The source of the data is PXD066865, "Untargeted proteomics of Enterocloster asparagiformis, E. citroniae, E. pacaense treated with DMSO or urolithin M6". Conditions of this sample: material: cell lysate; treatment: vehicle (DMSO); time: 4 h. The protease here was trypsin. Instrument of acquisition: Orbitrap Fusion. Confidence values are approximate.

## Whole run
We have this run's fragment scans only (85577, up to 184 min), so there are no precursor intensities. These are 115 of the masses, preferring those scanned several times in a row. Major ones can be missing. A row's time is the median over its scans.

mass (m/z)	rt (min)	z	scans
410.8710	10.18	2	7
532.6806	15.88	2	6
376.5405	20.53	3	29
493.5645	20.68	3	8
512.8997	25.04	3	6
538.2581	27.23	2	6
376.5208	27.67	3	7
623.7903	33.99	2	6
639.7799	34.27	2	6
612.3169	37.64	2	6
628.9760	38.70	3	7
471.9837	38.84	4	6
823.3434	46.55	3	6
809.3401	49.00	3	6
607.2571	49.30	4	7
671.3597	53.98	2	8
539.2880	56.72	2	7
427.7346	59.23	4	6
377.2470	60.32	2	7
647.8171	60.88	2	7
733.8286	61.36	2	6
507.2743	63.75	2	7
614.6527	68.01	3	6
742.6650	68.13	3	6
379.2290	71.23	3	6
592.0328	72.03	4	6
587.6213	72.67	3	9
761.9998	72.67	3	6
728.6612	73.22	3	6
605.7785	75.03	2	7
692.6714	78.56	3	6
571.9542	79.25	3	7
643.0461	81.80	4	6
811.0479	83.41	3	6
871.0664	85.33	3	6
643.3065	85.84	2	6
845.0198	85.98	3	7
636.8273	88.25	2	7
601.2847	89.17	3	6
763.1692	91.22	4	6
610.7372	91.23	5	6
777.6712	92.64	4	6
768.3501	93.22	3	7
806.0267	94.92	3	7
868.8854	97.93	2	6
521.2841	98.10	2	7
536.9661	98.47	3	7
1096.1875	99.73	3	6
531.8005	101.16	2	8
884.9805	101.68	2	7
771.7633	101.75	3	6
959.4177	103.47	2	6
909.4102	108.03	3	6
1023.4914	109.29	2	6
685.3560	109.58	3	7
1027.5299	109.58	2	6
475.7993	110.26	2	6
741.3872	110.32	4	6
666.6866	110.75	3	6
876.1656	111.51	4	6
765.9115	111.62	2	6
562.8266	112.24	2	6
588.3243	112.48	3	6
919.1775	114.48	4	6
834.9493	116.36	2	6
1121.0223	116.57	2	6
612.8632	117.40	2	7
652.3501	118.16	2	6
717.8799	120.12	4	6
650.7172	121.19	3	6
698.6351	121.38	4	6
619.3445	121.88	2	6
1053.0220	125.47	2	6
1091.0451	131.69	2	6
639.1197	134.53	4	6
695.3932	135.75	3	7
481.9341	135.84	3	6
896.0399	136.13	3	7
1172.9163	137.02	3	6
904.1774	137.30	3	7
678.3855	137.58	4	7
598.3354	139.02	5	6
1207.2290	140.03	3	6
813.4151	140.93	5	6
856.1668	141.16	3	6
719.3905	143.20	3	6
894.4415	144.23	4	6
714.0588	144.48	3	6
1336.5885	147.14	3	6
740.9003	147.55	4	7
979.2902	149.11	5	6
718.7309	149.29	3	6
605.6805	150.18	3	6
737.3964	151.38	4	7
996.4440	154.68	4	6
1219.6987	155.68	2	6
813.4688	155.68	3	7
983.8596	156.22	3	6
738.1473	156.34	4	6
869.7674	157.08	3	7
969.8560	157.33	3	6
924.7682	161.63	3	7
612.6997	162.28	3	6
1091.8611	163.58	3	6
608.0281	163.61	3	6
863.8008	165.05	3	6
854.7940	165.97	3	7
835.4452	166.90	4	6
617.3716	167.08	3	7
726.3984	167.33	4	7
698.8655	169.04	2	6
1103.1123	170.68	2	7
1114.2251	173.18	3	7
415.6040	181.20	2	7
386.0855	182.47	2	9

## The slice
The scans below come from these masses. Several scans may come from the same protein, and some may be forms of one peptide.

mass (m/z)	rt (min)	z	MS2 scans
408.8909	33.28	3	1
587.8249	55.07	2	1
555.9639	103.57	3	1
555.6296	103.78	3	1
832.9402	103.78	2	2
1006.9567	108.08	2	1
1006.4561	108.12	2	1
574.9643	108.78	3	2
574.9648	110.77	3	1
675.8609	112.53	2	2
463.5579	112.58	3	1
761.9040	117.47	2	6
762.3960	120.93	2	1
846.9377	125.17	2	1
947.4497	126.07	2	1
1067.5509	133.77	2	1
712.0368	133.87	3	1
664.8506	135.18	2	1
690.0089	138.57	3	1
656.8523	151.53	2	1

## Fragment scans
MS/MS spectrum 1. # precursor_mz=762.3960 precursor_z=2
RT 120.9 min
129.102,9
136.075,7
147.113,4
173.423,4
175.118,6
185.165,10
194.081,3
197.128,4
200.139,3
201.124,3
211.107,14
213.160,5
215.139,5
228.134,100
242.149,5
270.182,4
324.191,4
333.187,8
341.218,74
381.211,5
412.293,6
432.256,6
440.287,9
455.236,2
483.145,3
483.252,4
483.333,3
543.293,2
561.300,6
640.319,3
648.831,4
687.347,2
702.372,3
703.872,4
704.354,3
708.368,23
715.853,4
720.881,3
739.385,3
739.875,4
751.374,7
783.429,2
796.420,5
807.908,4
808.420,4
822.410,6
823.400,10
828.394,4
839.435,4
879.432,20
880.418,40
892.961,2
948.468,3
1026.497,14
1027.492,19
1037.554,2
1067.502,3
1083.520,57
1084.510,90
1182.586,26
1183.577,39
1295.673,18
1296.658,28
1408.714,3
Peaks accounted for: y1 (175.118), y3 (333.187), y4 (432.256), y5 (561.300), y6 (708.368), y7 (823.400), y8 (880.418), y9 (1027.492), y10 (1084.510), y11 (1183.577), y12 (1296.658), y12++ (648.831), b2 (228.134), b3 (341.218), b4 (440.287), y5-H2O (543.293), y12-NH3++ (640.319), y13-NH3++ (704.354), b2-NH3 (211.107), b3-NH3 (324.191), a2 (200.139), a4 (412.293), internal LV-CO (185.165), internal LV (213.160), internal QL (242.149), internal LVG (270.182)
Peptide call: VQLVGFGN(deam)FEVSAR, 85%
From: DNA-binding protein HU (hup, C0DBJ4, [Clostridium] asparagiforme)

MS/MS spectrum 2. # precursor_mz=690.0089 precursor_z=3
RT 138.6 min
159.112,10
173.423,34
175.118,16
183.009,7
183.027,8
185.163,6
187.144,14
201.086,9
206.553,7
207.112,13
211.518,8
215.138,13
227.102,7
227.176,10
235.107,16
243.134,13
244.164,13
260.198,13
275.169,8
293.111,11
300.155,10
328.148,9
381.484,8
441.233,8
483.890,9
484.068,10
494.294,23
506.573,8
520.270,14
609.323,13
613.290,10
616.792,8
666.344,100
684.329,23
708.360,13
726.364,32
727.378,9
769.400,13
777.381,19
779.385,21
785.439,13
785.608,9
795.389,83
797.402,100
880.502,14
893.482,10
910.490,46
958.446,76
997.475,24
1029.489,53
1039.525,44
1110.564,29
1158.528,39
Peaks accounted for: y2 (260.198), y4 (494.294), y5 (609.323), y6 (666.344), y7 (795.389), y8 (958.446), y9 (1029.489), y10 (1158.528), b4 (441.233), b7 (726.364), b8 (797.402), b9 (910.490), b10 (1039.525), b11 (1110.564), y7-H2O (777.381), b7-H2O (708.360), b8-H2O (779.385), precursor-NH3+++ (684.329), internal TL-CO (187.144), internal EA (201.086), internal AY-CO (207.112), internal TL (215.138), internal PE (227.102), internal AY (235.107), internal IE (243.134), internal YE (293.111), internal DAI (300.155), internal PET (328.148)
Peptide call: IPETLGDAIEAYEGDSFIK, 98%
From: Glutamine synthetase (glnA, A0A3E2VRK0, Enterocloster citroniae)

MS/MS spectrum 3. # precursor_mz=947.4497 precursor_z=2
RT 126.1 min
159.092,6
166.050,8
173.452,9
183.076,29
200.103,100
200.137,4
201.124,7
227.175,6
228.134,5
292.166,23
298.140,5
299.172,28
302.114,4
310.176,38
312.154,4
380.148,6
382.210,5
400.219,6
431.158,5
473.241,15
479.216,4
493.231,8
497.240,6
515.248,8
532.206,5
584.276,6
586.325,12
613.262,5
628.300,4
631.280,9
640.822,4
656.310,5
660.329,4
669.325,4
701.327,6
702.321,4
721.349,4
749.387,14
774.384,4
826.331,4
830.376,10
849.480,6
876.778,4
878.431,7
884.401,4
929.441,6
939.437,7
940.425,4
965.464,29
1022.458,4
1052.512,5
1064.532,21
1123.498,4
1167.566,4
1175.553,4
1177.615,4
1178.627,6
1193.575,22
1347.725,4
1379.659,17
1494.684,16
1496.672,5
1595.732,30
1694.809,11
Peaks accounted for: y2 (310.176), y3 (473.241), y4 (586.325), y5 (749.387), y6 (878.431), y7 (965.464), y8 (1064.532), y9 (1193.575), y10 (1379.659), y11 (1494.684), y12 (1595.732), y13 (1694.809), b2 (200.103), b3 (299.172), b4 (400.219), b5 (515.248), b6 (701.327), b7 (830.376), b8 (929.441), y2-H2O (292.166), b2-NH3 (183.076), b4-H2O (382.210), b5-H2O (497.240), internal VT (201.124), internal QV (228.134), internal DW (302.114), internal SEY (380.148), internal DWE (431.158), internal VSEY (479.216), internal SEYL (493.231), internal TDWE (532.206), Imm-W (159.092)
Peptide call: AQVTDWEVSEYLYKY, 99%
From: Glutamine synthetase (glnA, A0A3E2VRK0, Enterocloster citroniae)

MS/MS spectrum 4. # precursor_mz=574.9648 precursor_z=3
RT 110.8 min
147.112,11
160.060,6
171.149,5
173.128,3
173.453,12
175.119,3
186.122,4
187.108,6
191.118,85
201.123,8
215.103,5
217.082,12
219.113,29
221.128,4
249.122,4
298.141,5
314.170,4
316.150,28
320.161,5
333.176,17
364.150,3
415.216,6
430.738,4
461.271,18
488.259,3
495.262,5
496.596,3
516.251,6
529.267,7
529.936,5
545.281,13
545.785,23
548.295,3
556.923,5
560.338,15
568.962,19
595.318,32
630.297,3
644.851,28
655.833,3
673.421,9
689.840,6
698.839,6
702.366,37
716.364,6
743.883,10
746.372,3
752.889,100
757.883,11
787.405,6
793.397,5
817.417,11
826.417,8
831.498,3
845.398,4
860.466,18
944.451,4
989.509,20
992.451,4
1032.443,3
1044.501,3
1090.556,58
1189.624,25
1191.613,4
Peaks accounted for: none made
Peptide call: none found

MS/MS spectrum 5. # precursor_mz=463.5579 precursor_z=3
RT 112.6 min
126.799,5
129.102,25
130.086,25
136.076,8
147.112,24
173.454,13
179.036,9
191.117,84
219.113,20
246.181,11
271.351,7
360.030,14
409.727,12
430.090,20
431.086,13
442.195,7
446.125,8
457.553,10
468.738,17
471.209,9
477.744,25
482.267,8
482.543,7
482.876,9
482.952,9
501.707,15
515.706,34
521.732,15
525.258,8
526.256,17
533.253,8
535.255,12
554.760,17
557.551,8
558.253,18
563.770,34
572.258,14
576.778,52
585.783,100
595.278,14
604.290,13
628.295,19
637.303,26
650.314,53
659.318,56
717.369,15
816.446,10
Peaks accounted for: y1 (147.112), y2 (246.181), y4 (526.256), y8++ (477.744), y9++ (535.255), y10++ (585.783), y11++ (659.318), b2 (219.113), y1-H2O (129.102), y1-NH3 (130.086), y8-H2O++ (468.738), y10-H2O++ (576.778), y11-H2O++ (650.314), a2 (191.117), precursor-H2O+++ (457.553)
Peptide call: AFTDVVTEELVK and a calcium ion in place of two protons (+37.947 Da), position not fixed by the fragments, 90%
From: DNA-binding protein HU (hup, C0DBJ4, [Clostridium] asparagiforme)

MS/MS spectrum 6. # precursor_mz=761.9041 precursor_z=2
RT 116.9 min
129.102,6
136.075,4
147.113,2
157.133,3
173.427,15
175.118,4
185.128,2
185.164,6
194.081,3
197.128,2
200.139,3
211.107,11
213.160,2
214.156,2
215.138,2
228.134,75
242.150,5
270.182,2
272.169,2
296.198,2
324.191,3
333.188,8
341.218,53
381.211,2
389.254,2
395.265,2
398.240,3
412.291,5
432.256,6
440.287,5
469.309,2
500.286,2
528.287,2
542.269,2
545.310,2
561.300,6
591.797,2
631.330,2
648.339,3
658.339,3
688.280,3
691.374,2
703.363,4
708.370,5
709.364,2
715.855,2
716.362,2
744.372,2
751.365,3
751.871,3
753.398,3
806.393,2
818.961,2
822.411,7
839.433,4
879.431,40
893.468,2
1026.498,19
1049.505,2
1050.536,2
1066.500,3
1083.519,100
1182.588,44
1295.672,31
Relative to scan 1, the neutral mass is about 0.98 Da lighter. The peaks in common include scan 1's b2, b3, b4, y1, y3, y4, y5 and y6. Moved by the same mass: scan 1's y7 to 822.411, y8 to 879.431, y9 to 1026.498, y10 to 1083.519, y11 to 1182.588.
Peaks accounted for: y1 (175.118), y3 (333.188), y4 (432.256), y5 (561.300), y6 (708.370), y7 (822.411), y8 (879.431), y9 (1026.498), y10 (1083.519), y10++ (542.269), y11 (1182.588), y11++ (591.797), y12 (1295.672), y12++ (648.339), b2 (228.134), b3 (341.218), b4 (440.287), y10-NH3 (1066.500), y13-H2O++ (703.363), b2-NH3 (211.107), b3-NH3 (324.191), a2 (200.139), a4 (412.291), internal LV-CO (185.164), internal LV (213.160), internal QL-CO (214.156), internal QL (242.150), internal LVG (270.182), internal QLVG (398.240)
Peptide call: VQLVGFGNFEVSAR, 99%
From: DNA-binding protein HU (hup, C0DBJ4, [Clostridium] asparagiforme)

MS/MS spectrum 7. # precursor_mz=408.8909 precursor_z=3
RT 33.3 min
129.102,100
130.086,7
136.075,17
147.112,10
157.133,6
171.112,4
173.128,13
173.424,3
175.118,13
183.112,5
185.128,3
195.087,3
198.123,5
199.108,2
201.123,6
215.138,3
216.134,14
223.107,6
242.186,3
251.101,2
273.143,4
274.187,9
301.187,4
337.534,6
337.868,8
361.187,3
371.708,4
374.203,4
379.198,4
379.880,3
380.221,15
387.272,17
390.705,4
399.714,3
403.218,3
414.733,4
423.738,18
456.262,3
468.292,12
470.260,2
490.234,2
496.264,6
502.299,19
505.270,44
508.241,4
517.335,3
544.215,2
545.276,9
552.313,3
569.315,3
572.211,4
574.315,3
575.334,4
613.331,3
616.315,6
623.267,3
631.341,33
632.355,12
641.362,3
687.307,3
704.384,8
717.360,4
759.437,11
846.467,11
Peaks accounted for: y1 (175.118), y2 (274.187), y3 (387.272), y4 (502.299), y5 (631.341), y6 (759.437), y6++ (380.221), y7 (846.467), y7++ (423.738), y8++ (505.270), y9++ (569.315), y9+++ (379.880), b2 (216.134), b3 (379.198), y5-H2O (613.331), y6-NH3++ (371.708), y7-H2O++ (414.733), y8-H2O++ (496.264), b2-H2O (198.123), b2-NH3 (199.108), b3-H2O (361.187), precursor-NH3+++ (403.218), internal YS-CO (223.107), internal YS (251.101), internal YSKE (508.241), Imm-Y (136.075)
Peptide call: SKYSKEDIVR, 99%
From: Glutamine synthetase (glnA, A0A3E2VRK0, Enterocloster citroniae)

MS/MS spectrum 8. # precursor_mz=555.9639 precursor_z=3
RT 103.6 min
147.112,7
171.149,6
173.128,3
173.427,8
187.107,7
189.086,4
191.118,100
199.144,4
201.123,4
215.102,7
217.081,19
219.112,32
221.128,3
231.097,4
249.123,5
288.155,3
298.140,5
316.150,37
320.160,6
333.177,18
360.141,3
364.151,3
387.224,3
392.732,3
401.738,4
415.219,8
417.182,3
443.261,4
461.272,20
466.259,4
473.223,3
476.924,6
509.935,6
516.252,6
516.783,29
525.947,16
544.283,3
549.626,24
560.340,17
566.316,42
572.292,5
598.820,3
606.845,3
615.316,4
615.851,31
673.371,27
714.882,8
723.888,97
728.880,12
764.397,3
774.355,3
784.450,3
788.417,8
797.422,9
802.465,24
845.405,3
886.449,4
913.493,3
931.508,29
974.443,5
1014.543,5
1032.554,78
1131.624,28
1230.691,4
Peaks accounted for: y1 (147.112), y3 (333.177), y4 (461.272), y5 (560.340), y7 (802.465), y7++ (401.738), y8 (931.508), y8++ (466.259), y9 (1032.554), y9++ (516.783), y10 (1131.624), y10++ (566.316), y11 (1230.691), y11++ (615.851), y12++ (673.371), y13++ (723.888), y14++ (797.422), b2 (219.112), b3 (320.160), y3-NH3 (316.150), y4-H2O (443.261), y7-H2O (784.450), y7-H2O++ (392.732), y8-H2O (913.493), y9-H2O (1014.543), y11-H2O++ (606.845), y13-H2O++ (714.882), y14-H2O++ (788.417), b6-H2O (615.316), b8-H2O (845.405), b9-H2O (974.443), a2 (191.118), precursor-H2O+++ (549.626), internal VV-CO (171.149), internal VT-CO (173.128), internal DV-CO (187.107), internal TD-CO (189.086), internal VV (199.144), internal VT (201.123), internal DV (215.102), internal TD (217.081), internal FT-CO (221.128), internal TE (231.097), internal FT (249.123), internal TEE (360.141), internal FTD (364.151), internal TDVV (415.219), internal TEEL (473.223)
Peptide call: AFTDVVTEELVKGEK picked at isotope +1, 99%
From: DNA-binding protein HU (hup, C0DBJ4, [Clostridium] asparagiforme)

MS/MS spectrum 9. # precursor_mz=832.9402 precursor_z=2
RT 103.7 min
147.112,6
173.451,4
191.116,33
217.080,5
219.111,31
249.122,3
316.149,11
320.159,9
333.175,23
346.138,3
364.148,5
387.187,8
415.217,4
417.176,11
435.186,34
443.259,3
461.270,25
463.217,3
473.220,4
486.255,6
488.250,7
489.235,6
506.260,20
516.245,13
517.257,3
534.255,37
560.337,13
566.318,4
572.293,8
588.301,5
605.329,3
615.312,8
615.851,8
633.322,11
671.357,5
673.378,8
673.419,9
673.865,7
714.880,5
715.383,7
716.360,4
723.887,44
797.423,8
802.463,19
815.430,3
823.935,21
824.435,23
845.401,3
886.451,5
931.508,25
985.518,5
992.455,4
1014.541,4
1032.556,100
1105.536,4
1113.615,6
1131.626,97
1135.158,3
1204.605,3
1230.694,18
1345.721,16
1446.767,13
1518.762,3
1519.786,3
Against scan 5, this peptide measures about 276.21 Da heavier. Recurring here: scan 5's b2 and y1. Moved by the same mass, divided by the ion's charge: that scan's y4 to 802.463 (y7 here), y8++ to 615.851 (y11++ here), y10++ to 723.887 (y13++ here), y11++ to 797.423 (y14++ here).
Peaks accounted for: y1 (147.112), y3 (333.175), y4 (461.270), y5 (560.337), y6 (673.419), y7 (802.463), y8 (931.508), y9 (1032.556), y10 (1131.626), y10++ (566.318), y11 (1230.694), y11++ (615.851), y12 (1345.721), y13 (1446.767), y13++ (723.887), y14++ (797.423), b2 (219.111), b3 (320.159), b4 (435.186), b5 (534.255), b6 (633.322), b9 (992.455), b10 (1105.536), b11 (1204.605), b14 (1518.762), y3-NH3 (316.149), y4-H2O (443.259), y9-H2O (1014.541), y10-H2O (1113.615), y13-H2O++ (714.880), b4-H2O (417.176), b5-H2O (516.245), b6-H2O (615.312), b7-H2O (716.360), b8-H2O (845.401), a2 (191.116), a5 (506.260), a6 (605.329), precursor-H2O++ (823.935), precursor-NH3++ (824.435), internal TD (217.080), internal FT (249.122), internal FTD-H2O (346.138), internal FTD (364.148), internal TDVV (415.217), internal FTDV (463.217), internal TEEL (473.220), y13-H2O++ 13C (715.383)
Peptide call: AFTDVVTEELVKGEK, 99%
From: DNA-binding protein HU (hup, C0DBJ4, [Clostridium] asparagiforme)

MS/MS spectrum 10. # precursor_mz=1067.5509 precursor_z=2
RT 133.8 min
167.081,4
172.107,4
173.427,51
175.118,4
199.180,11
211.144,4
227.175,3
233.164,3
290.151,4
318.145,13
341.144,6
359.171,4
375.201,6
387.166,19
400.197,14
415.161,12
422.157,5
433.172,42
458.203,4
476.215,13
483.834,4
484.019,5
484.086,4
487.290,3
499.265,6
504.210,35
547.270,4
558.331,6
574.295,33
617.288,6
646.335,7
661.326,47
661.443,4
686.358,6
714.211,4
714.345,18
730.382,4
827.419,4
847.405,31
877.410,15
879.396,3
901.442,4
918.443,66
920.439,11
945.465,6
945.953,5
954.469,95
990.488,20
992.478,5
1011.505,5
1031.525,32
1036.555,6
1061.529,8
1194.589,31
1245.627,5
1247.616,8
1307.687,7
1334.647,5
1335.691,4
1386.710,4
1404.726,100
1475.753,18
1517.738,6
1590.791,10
Peaks accounted for: y1 (175.118), y5 (574.295), y6 (661.326), y7 (847.405), y8 (918.443), y9 (1031.525), y10 (1194.589), y12 (1404.726), y13 (1475.753), y14 (1590.791), y17++ (954.469), b2 (227.175), b7 (730.382), y3-NH3 (359.171), y12-H2O (1386.710), y17-H2O++ (945.465), y17-NH3++ (945.953), a2 (199.180), internal IP (211.144), internal PGY (318.145), internal PGYD (433.172), internal PIYI (487.290), internal PGYDA (504.210), internal PIYIA (558.331)
Peptide call: LIPGYDAPIYIAWSPTSNR, 99%
From: Glutamine synthetase (glnA, A0A3E2VRK0, Enterocloster citroniae)

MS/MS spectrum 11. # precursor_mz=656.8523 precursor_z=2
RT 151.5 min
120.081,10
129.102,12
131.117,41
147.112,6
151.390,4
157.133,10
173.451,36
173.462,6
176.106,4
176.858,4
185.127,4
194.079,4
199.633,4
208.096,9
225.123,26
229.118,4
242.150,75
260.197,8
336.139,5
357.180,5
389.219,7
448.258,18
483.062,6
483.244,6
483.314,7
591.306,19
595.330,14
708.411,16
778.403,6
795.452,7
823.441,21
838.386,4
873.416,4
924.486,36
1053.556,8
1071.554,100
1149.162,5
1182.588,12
Peaks accounted for: y1 (147.112), y2 (260.197), y4 (448.258), y5 (595.330), y6 (708.411), y7 (823.441), y8 (924.486), y9 (1071.554), b2 (242.150), b3 (389.219), y1-H2O (129.102), y10-NH3 (1182.588), y10-H2O++ (591.306), b2-NH3 (225.123), internal DI (229.118), internal FGM (336.139), Imm-F (120.081)
Peptide call: LQFTDIFGMLK, 99%
From: Glutamine synthetase (glnA, A0A3E2VRK0, Enterocloster citroniae)

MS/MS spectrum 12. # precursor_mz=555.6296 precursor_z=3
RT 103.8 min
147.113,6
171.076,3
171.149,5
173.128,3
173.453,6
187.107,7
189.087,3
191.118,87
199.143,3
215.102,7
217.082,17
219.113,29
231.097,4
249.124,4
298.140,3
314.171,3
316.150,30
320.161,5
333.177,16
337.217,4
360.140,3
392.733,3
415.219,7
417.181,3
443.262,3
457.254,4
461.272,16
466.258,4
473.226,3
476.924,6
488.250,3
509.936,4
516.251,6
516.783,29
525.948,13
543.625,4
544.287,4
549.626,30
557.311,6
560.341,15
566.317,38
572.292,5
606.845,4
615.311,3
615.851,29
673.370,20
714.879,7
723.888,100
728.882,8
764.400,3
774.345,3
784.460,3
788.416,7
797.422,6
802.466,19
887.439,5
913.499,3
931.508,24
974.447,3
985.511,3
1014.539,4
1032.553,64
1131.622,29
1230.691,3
The same neutral mass as scan 9, in a different charge state and at about the same time. Recurring here: that scan's y8, y9, y10, y10++, y11, y11++, y13++ and y14++.
Peaks accounted for: y1 (147.113), y3 (333.177), y4 (461.272), y5 (560.341), y6++ (337.217), y7 (802.466), y8 (931.508), y8++ (466.258), y9 (1032.553), y9++ (516.783), y10 (1131.622), y10++ (566.317), y11 (1230.691), y11++ (615.851), y12++ (673.370), y13++ (723.888), y14++ (797.422), b2 (219.113), b3 (320.161), y3-NH3 (316.150), y4-H2O (443.262), y7-H2O (784.460), y7-H2O++ (392.733), y8-H2O (913.499), y8-H2O++ (457.254), y9-H2O (1014.539), y10-H2O++ (557.311), y11-H2O++ (606.845), y13-H2O++ (714.879), y14-H2O++ (788.416), b4-H2O (417.181), b6-H2O (615.311), b9-H2O (974.447), a2 (191.118), precursor-H2O+++ (549.626), internal VV-CO (171.149), internal DV-CO (187.107), internal TD-CO (189.087), internal VV (199.143), internal DV (215.102), internal TD (217.082), internal TE (231.097), internal FT (249.124), internal DVV (314.171), internal TEE (360.140), internal TDVV (415.219), internal TEEL (473.226)
Peptide call: AFTDVVTEELVKGEK, 99%
From: DNA-binding protein HU (hup, C0DBJ4, [Clostridium] asparagiforme)

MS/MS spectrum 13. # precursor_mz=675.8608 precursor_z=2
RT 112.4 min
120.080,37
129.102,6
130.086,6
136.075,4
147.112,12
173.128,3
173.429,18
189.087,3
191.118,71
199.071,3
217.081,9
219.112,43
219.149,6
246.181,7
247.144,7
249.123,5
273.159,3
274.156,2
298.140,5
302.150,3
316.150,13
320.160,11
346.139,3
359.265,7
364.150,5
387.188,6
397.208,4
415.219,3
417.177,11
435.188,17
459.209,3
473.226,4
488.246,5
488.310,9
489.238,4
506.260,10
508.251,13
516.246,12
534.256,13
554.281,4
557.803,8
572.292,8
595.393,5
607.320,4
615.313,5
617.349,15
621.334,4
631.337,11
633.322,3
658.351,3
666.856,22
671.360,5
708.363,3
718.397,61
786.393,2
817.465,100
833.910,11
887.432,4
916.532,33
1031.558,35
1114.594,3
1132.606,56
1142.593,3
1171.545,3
Compared with scan 5, this peptide measures about 37.94 Da lighter. Recurring here: that scan's b2, y1 and y2. Moved by the same mass: that scan's y4 to 488.310.
Peaks accounted for: y1 (147.112), y2 (246.181), y3 (359.265), y4 (488.310), y5 (617.349), y6 (718.397), y7 (817.465), y8 (916.532), y9 (1031.558), y10 (1132.606), b2 (219.112), b3 (320.160), b4 (435.188), b5 (534.256), b6 (633.322), y1-H2O (129.102), y1-NH3 (130.086), y10-H2O (1114.594), y10-H2O++ (557.803), y11-H2O++ (631.337), b3-H2O (302.150), b4-H2O (417.177), b5-H2O (516.246), b6-H2O (615.313), a2 (191.118), a5 (506.260), precursor-H2O++ (666.856), internal TD-CO (189.087), internal TD-H2O (199.071), internal TD (217.081), internal FT (249.123), internal TDV-H2O (298.140), internal TDV (316.150), internal FTD-H2O (346.139), internal FTD (364.150), internal TDVV (415.219), internal VTEE (459.209), internal TEEL (473.226), Imm-F (120.080)
Peptide call: AFTDVVTEELVK, 99%
From: DNA-binding protein HU (hup, C0DBJ4, [Clostridium] asparagiforme)

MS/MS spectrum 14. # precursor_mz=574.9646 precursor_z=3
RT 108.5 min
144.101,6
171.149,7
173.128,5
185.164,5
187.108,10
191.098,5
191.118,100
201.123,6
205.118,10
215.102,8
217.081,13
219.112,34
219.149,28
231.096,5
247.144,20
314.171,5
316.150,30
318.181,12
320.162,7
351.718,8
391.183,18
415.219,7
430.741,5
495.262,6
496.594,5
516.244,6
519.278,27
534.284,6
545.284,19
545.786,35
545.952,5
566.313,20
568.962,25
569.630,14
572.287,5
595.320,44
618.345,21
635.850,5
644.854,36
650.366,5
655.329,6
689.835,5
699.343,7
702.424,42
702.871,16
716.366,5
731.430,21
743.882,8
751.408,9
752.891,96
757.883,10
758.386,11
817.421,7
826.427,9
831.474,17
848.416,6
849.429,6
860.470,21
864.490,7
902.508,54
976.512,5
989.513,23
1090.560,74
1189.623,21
Peaks accounted for: none made
Peptide call: no peptide assigned

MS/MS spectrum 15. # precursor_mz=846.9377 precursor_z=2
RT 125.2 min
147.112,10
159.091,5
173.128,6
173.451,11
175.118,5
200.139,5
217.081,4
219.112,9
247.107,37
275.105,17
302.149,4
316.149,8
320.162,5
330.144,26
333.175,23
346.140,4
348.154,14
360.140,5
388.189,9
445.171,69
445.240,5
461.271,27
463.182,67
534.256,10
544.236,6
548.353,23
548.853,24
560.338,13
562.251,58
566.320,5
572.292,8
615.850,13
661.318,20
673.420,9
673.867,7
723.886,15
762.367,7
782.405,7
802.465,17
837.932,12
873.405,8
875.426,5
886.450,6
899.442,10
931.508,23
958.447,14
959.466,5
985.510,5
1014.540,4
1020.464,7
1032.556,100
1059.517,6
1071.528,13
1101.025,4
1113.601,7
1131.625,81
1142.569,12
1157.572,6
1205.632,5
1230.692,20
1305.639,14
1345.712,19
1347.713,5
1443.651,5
Against scan 12, this peptide measures about 27.99 Da heavier. Recurring here: scan 12's y7, y8, y9, y10, y10++, y11, y11++ and y13++. Moved by the same mass: that scan's b2 to 247.107, b3 to 348.154.
Peaks accounted for: y1 (147.112), y3 (333.175), y4 (461.271), y5 (560.338), y6 (673.420), y7 (802.465), y8 (931.508), y9 (1032.556), y10 (1131.625), y10++ (566.320), y11 (1230.692), y11++ (615.850), y12 (1345.712), y13++ (723.886), b2 (247.107), b3 (348.154), b4 (463.182), b5 (562.251), b6 (661.318), b7 (762.367), y3-NH3 (316.149), y9-H2O (1014.540), b3-H2O (330.144), b4-H2O (445.171), b5-H2O (544.236), b8-H2O (873.405), a2 (219.112), a3 (320.162), a5 (534.256), precursor-H2O++ (837.932), internal TD (217.081), internal TEE (360.140)
Peptide call: (fo)-AFTDVVTEELVKGEK, 85%
From: DNA-binding protein HU (hup, C0DBJ4, [Clostridium] asparagiforme)

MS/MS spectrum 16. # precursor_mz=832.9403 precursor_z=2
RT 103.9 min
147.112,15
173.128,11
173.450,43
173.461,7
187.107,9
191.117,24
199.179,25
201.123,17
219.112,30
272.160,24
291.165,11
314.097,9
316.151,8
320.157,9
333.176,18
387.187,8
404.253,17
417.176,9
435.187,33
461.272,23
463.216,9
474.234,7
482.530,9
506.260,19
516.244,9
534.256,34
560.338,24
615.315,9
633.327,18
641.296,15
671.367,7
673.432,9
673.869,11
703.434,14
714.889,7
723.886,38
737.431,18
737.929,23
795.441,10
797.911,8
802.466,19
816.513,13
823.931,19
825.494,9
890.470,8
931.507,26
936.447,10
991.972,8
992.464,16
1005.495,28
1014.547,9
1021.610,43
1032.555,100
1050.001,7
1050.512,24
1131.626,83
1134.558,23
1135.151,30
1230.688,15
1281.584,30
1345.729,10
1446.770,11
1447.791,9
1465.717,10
The same precursor as scan 9 and at about the same time. The peaks in common include scan 9's y7, y8, y9, y10, y11, y12, y13 and y13++.
Peaks accounted for: y1 (147.112), y3 (333.176), y4 (461.272), y5 (560.338), y6 (673.432), y7 (802.466), y8 (931.507), y9 (1032.555), y10 (1131.626), y11 (1230.688), y12 (1345.729), y13 (1446.770), y13++ (723.886), b2 (219.112), b3 (320.157), b4 (435.187), b5 (534.256), b6 (633.327), b9 (992.464), y3-NH3 (316.151), y9-H2O (1014.547), y13-H2O++ (714.889), b4-H2O (417.176), b5-H2O (516.244), b6-H2O (615.315), a2 (191.117), a5 (506.260), precursor-H2O++ (823.931), internal VT-CO (173.128), internal VT (201.123), internal FTDV (463.216)
Peptide call: AFTDVVTEELVKGEK, 99%
From: DNA-binding protein HU (hup, C0DBJ4, [Clostridium] asparagiforme)

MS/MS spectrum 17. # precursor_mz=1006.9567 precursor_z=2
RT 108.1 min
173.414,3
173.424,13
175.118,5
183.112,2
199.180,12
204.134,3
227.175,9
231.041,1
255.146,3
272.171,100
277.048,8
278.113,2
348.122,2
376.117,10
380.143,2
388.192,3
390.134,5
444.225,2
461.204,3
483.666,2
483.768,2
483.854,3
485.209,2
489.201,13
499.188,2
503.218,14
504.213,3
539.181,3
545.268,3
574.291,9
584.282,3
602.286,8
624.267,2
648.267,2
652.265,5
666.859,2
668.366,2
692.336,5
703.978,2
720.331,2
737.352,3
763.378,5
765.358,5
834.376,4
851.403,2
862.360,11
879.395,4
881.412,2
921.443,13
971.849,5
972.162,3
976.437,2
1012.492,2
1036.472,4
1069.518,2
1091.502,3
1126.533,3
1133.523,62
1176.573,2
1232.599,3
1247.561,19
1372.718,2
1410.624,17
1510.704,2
Peaks accounted for: y1 (175.118), y2 (272.171), y4 (444.225), y5 (545.268), y6 (692.336), y7 (763.378), y9 (921.443), y10 (1036.472), y11 (1133.523), y12 (1247.561), y13 (1410.624), b2 (227.175), b3 (388.192), b4 (503.218), b5 (602.286), b6 (765.358), b7 (879.395), b8 (976.437), y2-NH3 (255.146), b4-H2O (485.209), b5-H2O (584.282), b7-NH3 (862.360), a2 (199.180), a5 (574.291), a6 (737.352), a7 (851.403), internal C[+58.0055]D (277.048), internal YN (278.113), internal C[+58.0055]DV (376.117), internal IC[+58.0055]D (390.134), internal IC[+58.0055]DV (489.201), internal C[+58.0055]DVY (539.181)
Peptide call: LIC[+58.0055]DVYNPDGTAFTGDPR picked at isotope +1, 90%
From: Glutamine synthetase (glnA, A0A3E2VRK0, Enterocloster citroniae)

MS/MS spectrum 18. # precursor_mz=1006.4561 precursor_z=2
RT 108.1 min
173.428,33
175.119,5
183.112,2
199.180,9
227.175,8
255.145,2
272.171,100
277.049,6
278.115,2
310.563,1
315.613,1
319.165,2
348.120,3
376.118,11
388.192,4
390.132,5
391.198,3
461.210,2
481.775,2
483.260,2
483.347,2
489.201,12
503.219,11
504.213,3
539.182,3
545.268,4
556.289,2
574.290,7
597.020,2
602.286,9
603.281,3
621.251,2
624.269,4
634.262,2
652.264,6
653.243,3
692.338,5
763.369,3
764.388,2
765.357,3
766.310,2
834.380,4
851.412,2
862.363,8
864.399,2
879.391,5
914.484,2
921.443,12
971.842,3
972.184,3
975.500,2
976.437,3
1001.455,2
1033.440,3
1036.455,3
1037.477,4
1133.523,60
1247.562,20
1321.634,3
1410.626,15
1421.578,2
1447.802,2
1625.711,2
Peaks accounted for: y1 (175.119), y2 (272.171), y5 (545.268), y6 (692.338), y7 (763.369), y9 (921.443), y11 (1133.523), y12 (1247.562), y13 (1410.626), b2 (227.175), b3 (388.192), b4 (503.219), b5 (602.286), b6 (765.357), b7 (879.391), b8 (976.437), b15 (1625.711), y2-NH3 (255.145), b7-NH3 (862.363), a2 (199.180), a5 (574.290), internal C[+58.0055]D (277.049), internal YN (278.115), internal C[+58.0055]DV (376.118), internal IC[+58.0055]D (390.132), internal IC[+58.0055]DV (489.201), internal C[+58.0055]DVY (539.182)
Peptide call: LIC[+58.0055]DVYNPDGTAFTGDPR, 90%
From: Glutamine synthetase (glnA, A0A3E2VRK0, Enterocloster citroniae)

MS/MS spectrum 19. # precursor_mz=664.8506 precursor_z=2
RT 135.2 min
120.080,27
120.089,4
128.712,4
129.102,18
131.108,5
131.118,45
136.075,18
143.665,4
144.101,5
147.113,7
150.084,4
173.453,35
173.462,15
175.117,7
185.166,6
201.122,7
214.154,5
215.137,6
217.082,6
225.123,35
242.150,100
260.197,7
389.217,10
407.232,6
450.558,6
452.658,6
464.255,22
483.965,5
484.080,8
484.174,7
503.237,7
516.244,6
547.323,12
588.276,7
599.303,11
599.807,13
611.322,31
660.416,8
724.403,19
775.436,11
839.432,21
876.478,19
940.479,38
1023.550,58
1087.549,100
Compared with scan 11, the neutral mass is about 16.00 Da heavier. Recurring here: scan 11's b2, b3, y1 and y2. Moved by the same mass: scan 11's y4 to 464.255, y5 to 611.322, y6 to 724.403, y7 to 839.432, y8 to 940.479.
Peaks accounted for: y1 (147.113), y2 (260.197), y3 (407.232), y4 (464.255), y5 (611.322), y6 (724.403), y7 (839.432), y8 (940.479), y9 (1087.549), b2 (242.150), b3 (389.217), y1-H2O (129.102), y5-CH4SO (547.323), y7-CH4SO (775.436), y8-CH4SO (876.478), y9-CH4SO (1023.550), y10-H2O++ (599.303), b2-NH3 (225.123), a2 (214.154), internal TD (217.082), Imm-F (120.080), y10-H2O++ 13C (599.807)
Peptide call: LQFTDIFGM(ox)LK, 99%
From: Glutamine synthetase (glnA, A0A3E2VRK0, Enterocloster citroniae)

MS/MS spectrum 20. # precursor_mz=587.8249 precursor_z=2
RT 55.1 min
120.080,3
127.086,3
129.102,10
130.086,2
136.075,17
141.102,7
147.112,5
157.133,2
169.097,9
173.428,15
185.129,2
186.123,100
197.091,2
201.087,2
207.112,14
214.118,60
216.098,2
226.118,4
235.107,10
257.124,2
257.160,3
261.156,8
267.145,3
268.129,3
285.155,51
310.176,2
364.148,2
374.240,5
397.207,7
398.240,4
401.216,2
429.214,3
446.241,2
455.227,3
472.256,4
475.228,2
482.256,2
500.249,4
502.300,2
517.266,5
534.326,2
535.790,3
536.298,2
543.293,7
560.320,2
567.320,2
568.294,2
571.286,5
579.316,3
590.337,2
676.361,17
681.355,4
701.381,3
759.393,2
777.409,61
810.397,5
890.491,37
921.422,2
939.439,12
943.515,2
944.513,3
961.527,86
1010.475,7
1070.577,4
Peaks accounted for: y1 (147.112), y2 (261.156), y3 (374.240), y4 (502.300), y6 (676.361), y7 (777.409), y8 (890.491), y9 (961.527), b2 (214.118), b3 (285.155), b4 (398.240), y1-H2O (129.102), y1-NH3 (130.086), y7-H2O (759.393), y9-H2O (943.515), b2-NH3 (197.091), b3-H2O (267.145), b3-NH3 (268.129), b5-NH3 (482.256), a2 (186.123), a3 (257.160), precursor-NH3++ (579.316), internal AI-CO (157.133), internal AI (185.129), internal SQ (216.098), y9-H2O 13C (944.513)
Peptide call: NVAITSSQLNK, 99%
From: Glutamine synthetase (glnA, A0A3E2VRK0, Enterocloster citroniae)
Another precursor seems to contribute: YAEENGISYK, 2+, precursor 587.27. Ions: b2 (235.107), y2 (310.176), b3 (364.148), y3 (397.207), y6 (681.355), y7 (810.397), y8 (939.439), y9 (1010.475)

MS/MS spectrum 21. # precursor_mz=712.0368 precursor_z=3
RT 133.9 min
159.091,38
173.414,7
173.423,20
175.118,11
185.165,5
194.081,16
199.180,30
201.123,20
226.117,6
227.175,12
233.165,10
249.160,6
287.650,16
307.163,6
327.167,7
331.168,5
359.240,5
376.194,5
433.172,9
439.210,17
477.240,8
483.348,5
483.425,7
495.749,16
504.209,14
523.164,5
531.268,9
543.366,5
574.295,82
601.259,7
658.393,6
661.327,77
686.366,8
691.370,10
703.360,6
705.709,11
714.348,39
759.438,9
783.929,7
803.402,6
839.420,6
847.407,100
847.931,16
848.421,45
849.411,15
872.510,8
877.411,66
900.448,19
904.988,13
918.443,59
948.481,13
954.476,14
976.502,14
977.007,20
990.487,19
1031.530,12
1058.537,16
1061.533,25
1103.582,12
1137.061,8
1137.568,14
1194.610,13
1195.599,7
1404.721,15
The same neutral mass as scan 10, in a different charge state and at about the same time. The peaks in common include that scan's y1, y5, y6, y7, y8, y9, y12 and y17++.
Peaks accounted for: y1 (175.118), y3 (376.194), y4 (477.240), y5 (574.295), y5++ (287.650), y6 (661.327), y6++ (331.168), y7 (847.407), y8 (918.443), y9 (1031.530), y12 (1404.721), y17++ (954.476), b2 (227.175), b10 (1103.582), a2 (199.180), internal PGYD (433.172), internal PGYDA (504.209), internal PGYDAP (601.259), Imm-W (159.091)
Peptide call: LIPGYDAPIYIAWSPTSNR, 99%
From: Glutamine synthetase (glnA, A0A3E2VRK0, Enterocloster citroniae)

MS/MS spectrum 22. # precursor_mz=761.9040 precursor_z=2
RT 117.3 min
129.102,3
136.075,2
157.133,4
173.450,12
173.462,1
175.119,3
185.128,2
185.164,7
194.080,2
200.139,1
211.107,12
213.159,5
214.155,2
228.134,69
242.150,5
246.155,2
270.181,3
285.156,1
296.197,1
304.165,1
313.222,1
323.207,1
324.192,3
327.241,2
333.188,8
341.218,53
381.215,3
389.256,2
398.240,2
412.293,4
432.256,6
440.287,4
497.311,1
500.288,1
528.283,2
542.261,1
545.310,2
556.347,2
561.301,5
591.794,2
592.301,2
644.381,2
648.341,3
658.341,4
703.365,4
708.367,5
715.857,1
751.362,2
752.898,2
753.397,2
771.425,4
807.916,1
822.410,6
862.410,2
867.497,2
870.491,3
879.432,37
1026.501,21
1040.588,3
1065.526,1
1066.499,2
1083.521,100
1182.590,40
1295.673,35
Same precursor as scan 6 and at about the same time. Shared peaks include that scan's y8, y9, y10, y10++, y11, y11++, y12 and y12++.
Peaks accounted for: y1 (175.119), y2 (246.155), y3 (333.188), y4 (432.256), y5 (561.301), y6 (708.367), y7 (822.410), y8 (879.432), y9 (1026.501), y10 (1083.521), y10++ (542.261), y11 (1182.590), y11++ (591.794), y12 (1295.673), y12++ (648.341), b2 (228.134), b3 (341.218), b4 (440.287), b5 (497.311), b6 (644.381), y8-NH3 (862.410), y10-NH3 (1066.499), y13-H2O++ (703.365), b2-NH3 (211.107), b3-H2O (323.207), b3-NH3 (324.192), a2 (200.139), a3 (313.222), a4 (412.293), precursor-H2O++ (752.898), precursor-NH3++ (753.397), internal LV-CO (185.164), internal LV (213.159), internal QL-CO (214.155), internal QL (242.150), internal LVG (270.181), internal VGF (304.165), internal QLVG (398.240), y11++ 13C (592.301)
Peptide call: VQLVGFGNFEVSAR, 99%
From: DNA-binding protein HU (hup, C0DBJ4, [Clostridium] asparagiforme)

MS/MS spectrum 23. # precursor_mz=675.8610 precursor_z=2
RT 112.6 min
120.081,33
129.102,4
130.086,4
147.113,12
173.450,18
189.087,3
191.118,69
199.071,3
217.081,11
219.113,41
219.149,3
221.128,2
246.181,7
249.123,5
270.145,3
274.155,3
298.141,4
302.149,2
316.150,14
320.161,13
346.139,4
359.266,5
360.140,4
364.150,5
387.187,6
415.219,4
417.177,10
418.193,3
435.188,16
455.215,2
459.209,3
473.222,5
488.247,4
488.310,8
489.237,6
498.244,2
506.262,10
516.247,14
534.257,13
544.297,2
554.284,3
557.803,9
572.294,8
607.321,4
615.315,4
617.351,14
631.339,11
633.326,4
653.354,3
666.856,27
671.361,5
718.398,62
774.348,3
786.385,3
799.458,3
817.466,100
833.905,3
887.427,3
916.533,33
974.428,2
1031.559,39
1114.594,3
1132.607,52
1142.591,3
Same precursor as scan 13 and at about the same time. Shared peaks include scan 13's y3, y4, y5, y6, y7, y8, y9 and y10.
Peaks accounted for: y1 (147.113), y2 (246.181), y3 (359.266), y4 (488.310), y5 (617.351), y6 (718.398), y7 (817.466), y8 (916.533), y9 (1031.559), y10 (1132.607), b2 (219.113), b3 (320.161), b4 (435.188), b5 (534.257), b6 (633.326), y1-H2O (129.102), y1-NH3 (130.086), y7-H2O (799.458), y10-H2O (1114.594), y10-H2O++ (557.803), y11-H2O++ (631.339), b3-H2O (302.149), b4-H2O (417.177), b5-H2O (516.247), b6-H2O (615.315), a2 (191.118), a5 (506.262), precursor-H2O++ (666.856), internal TD-CO (189.087), internal TD-H2O (199.071), internal TD (217.081), internal FT-CO (221.128), internal FT (249.123), internal TDV-H2O (298.141), internal TDV (316.150), internal FTD-H2O (346.139), internal TEE (360.140), internal FTD (364.150), internal TDVV (415.219), internal VTEE (459.209), internal TEEL (473.222), Imm-F (120.081)
Peptide call: AFTDVVTEELVK, 99%
From: DNA-binding protein HU (hup, C0DBJ4, [Clostridium] asparagiforme)

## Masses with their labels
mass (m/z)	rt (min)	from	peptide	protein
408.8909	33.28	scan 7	SKYSKEDIVR	glnA
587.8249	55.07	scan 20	NVAITSSQLNK	glnA
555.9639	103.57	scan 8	AFTDVVTEELVKGEK picked at isotope +1	hup
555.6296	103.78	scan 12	AFTDVVTEELVKGEK	hup
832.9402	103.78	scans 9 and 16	AFTDVVTEELVKGEK	hup
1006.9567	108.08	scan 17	LIC[+58.0055]DVYNPDGTAFTGDPR picked at isotope +1	glnA
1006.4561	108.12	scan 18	LIC[+58.0055]DVYNPDGTAFTGDPR	glnA
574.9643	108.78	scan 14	no label	-
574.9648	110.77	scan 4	no label	-
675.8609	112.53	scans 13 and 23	AFTDVVTEELVK	hup
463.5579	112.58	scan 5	AFTDVVTEELVK + a calcium ion in place of two protons (+37.947 Da) (site open)	hup
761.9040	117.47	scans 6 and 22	VQLVGFGNFEVSAR	hup
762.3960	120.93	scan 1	VQLVGFGN(deam)FEVSAR	hup
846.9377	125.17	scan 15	(fo)-AFTDVVTEELVKGEK	hup
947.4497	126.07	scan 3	AQVTDWEVSEYLYKY	glnA
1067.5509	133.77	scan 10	LIPGYDAPIYIAWSPTSNR	glnA
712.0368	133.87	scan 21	LIPGYDAPIYIAWSPTSNR	glnA
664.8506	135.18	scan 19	LQFTDIFGM(ox)LK	glnA
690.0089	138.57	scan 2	IPETLGDAIEAYEGDSFIK	glnA
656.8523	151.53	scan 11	LQFTDIFGMLK	glnA

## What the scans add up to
- Scans 1, 5, 6, 8, 9, 12, 13, 15, 16, 22 and 23: 3 peptides of DNA-binding protein HU (hup, C0DBJ4, [Clostridium] asparagiforme). These scans cover residues 27-55 of its 91 residues.
- Scans 2, 3, 7, 10, 11, 17, 18, 19, 20 and 21: 7 peptides of Glutamine synthetase (glnA, A0A3E2VRK0, Enterocloster citroniae). These scans cover residues 2-11, 23-44, 92-109, 299-317, 389-407 and 431-445 of its 445 residues.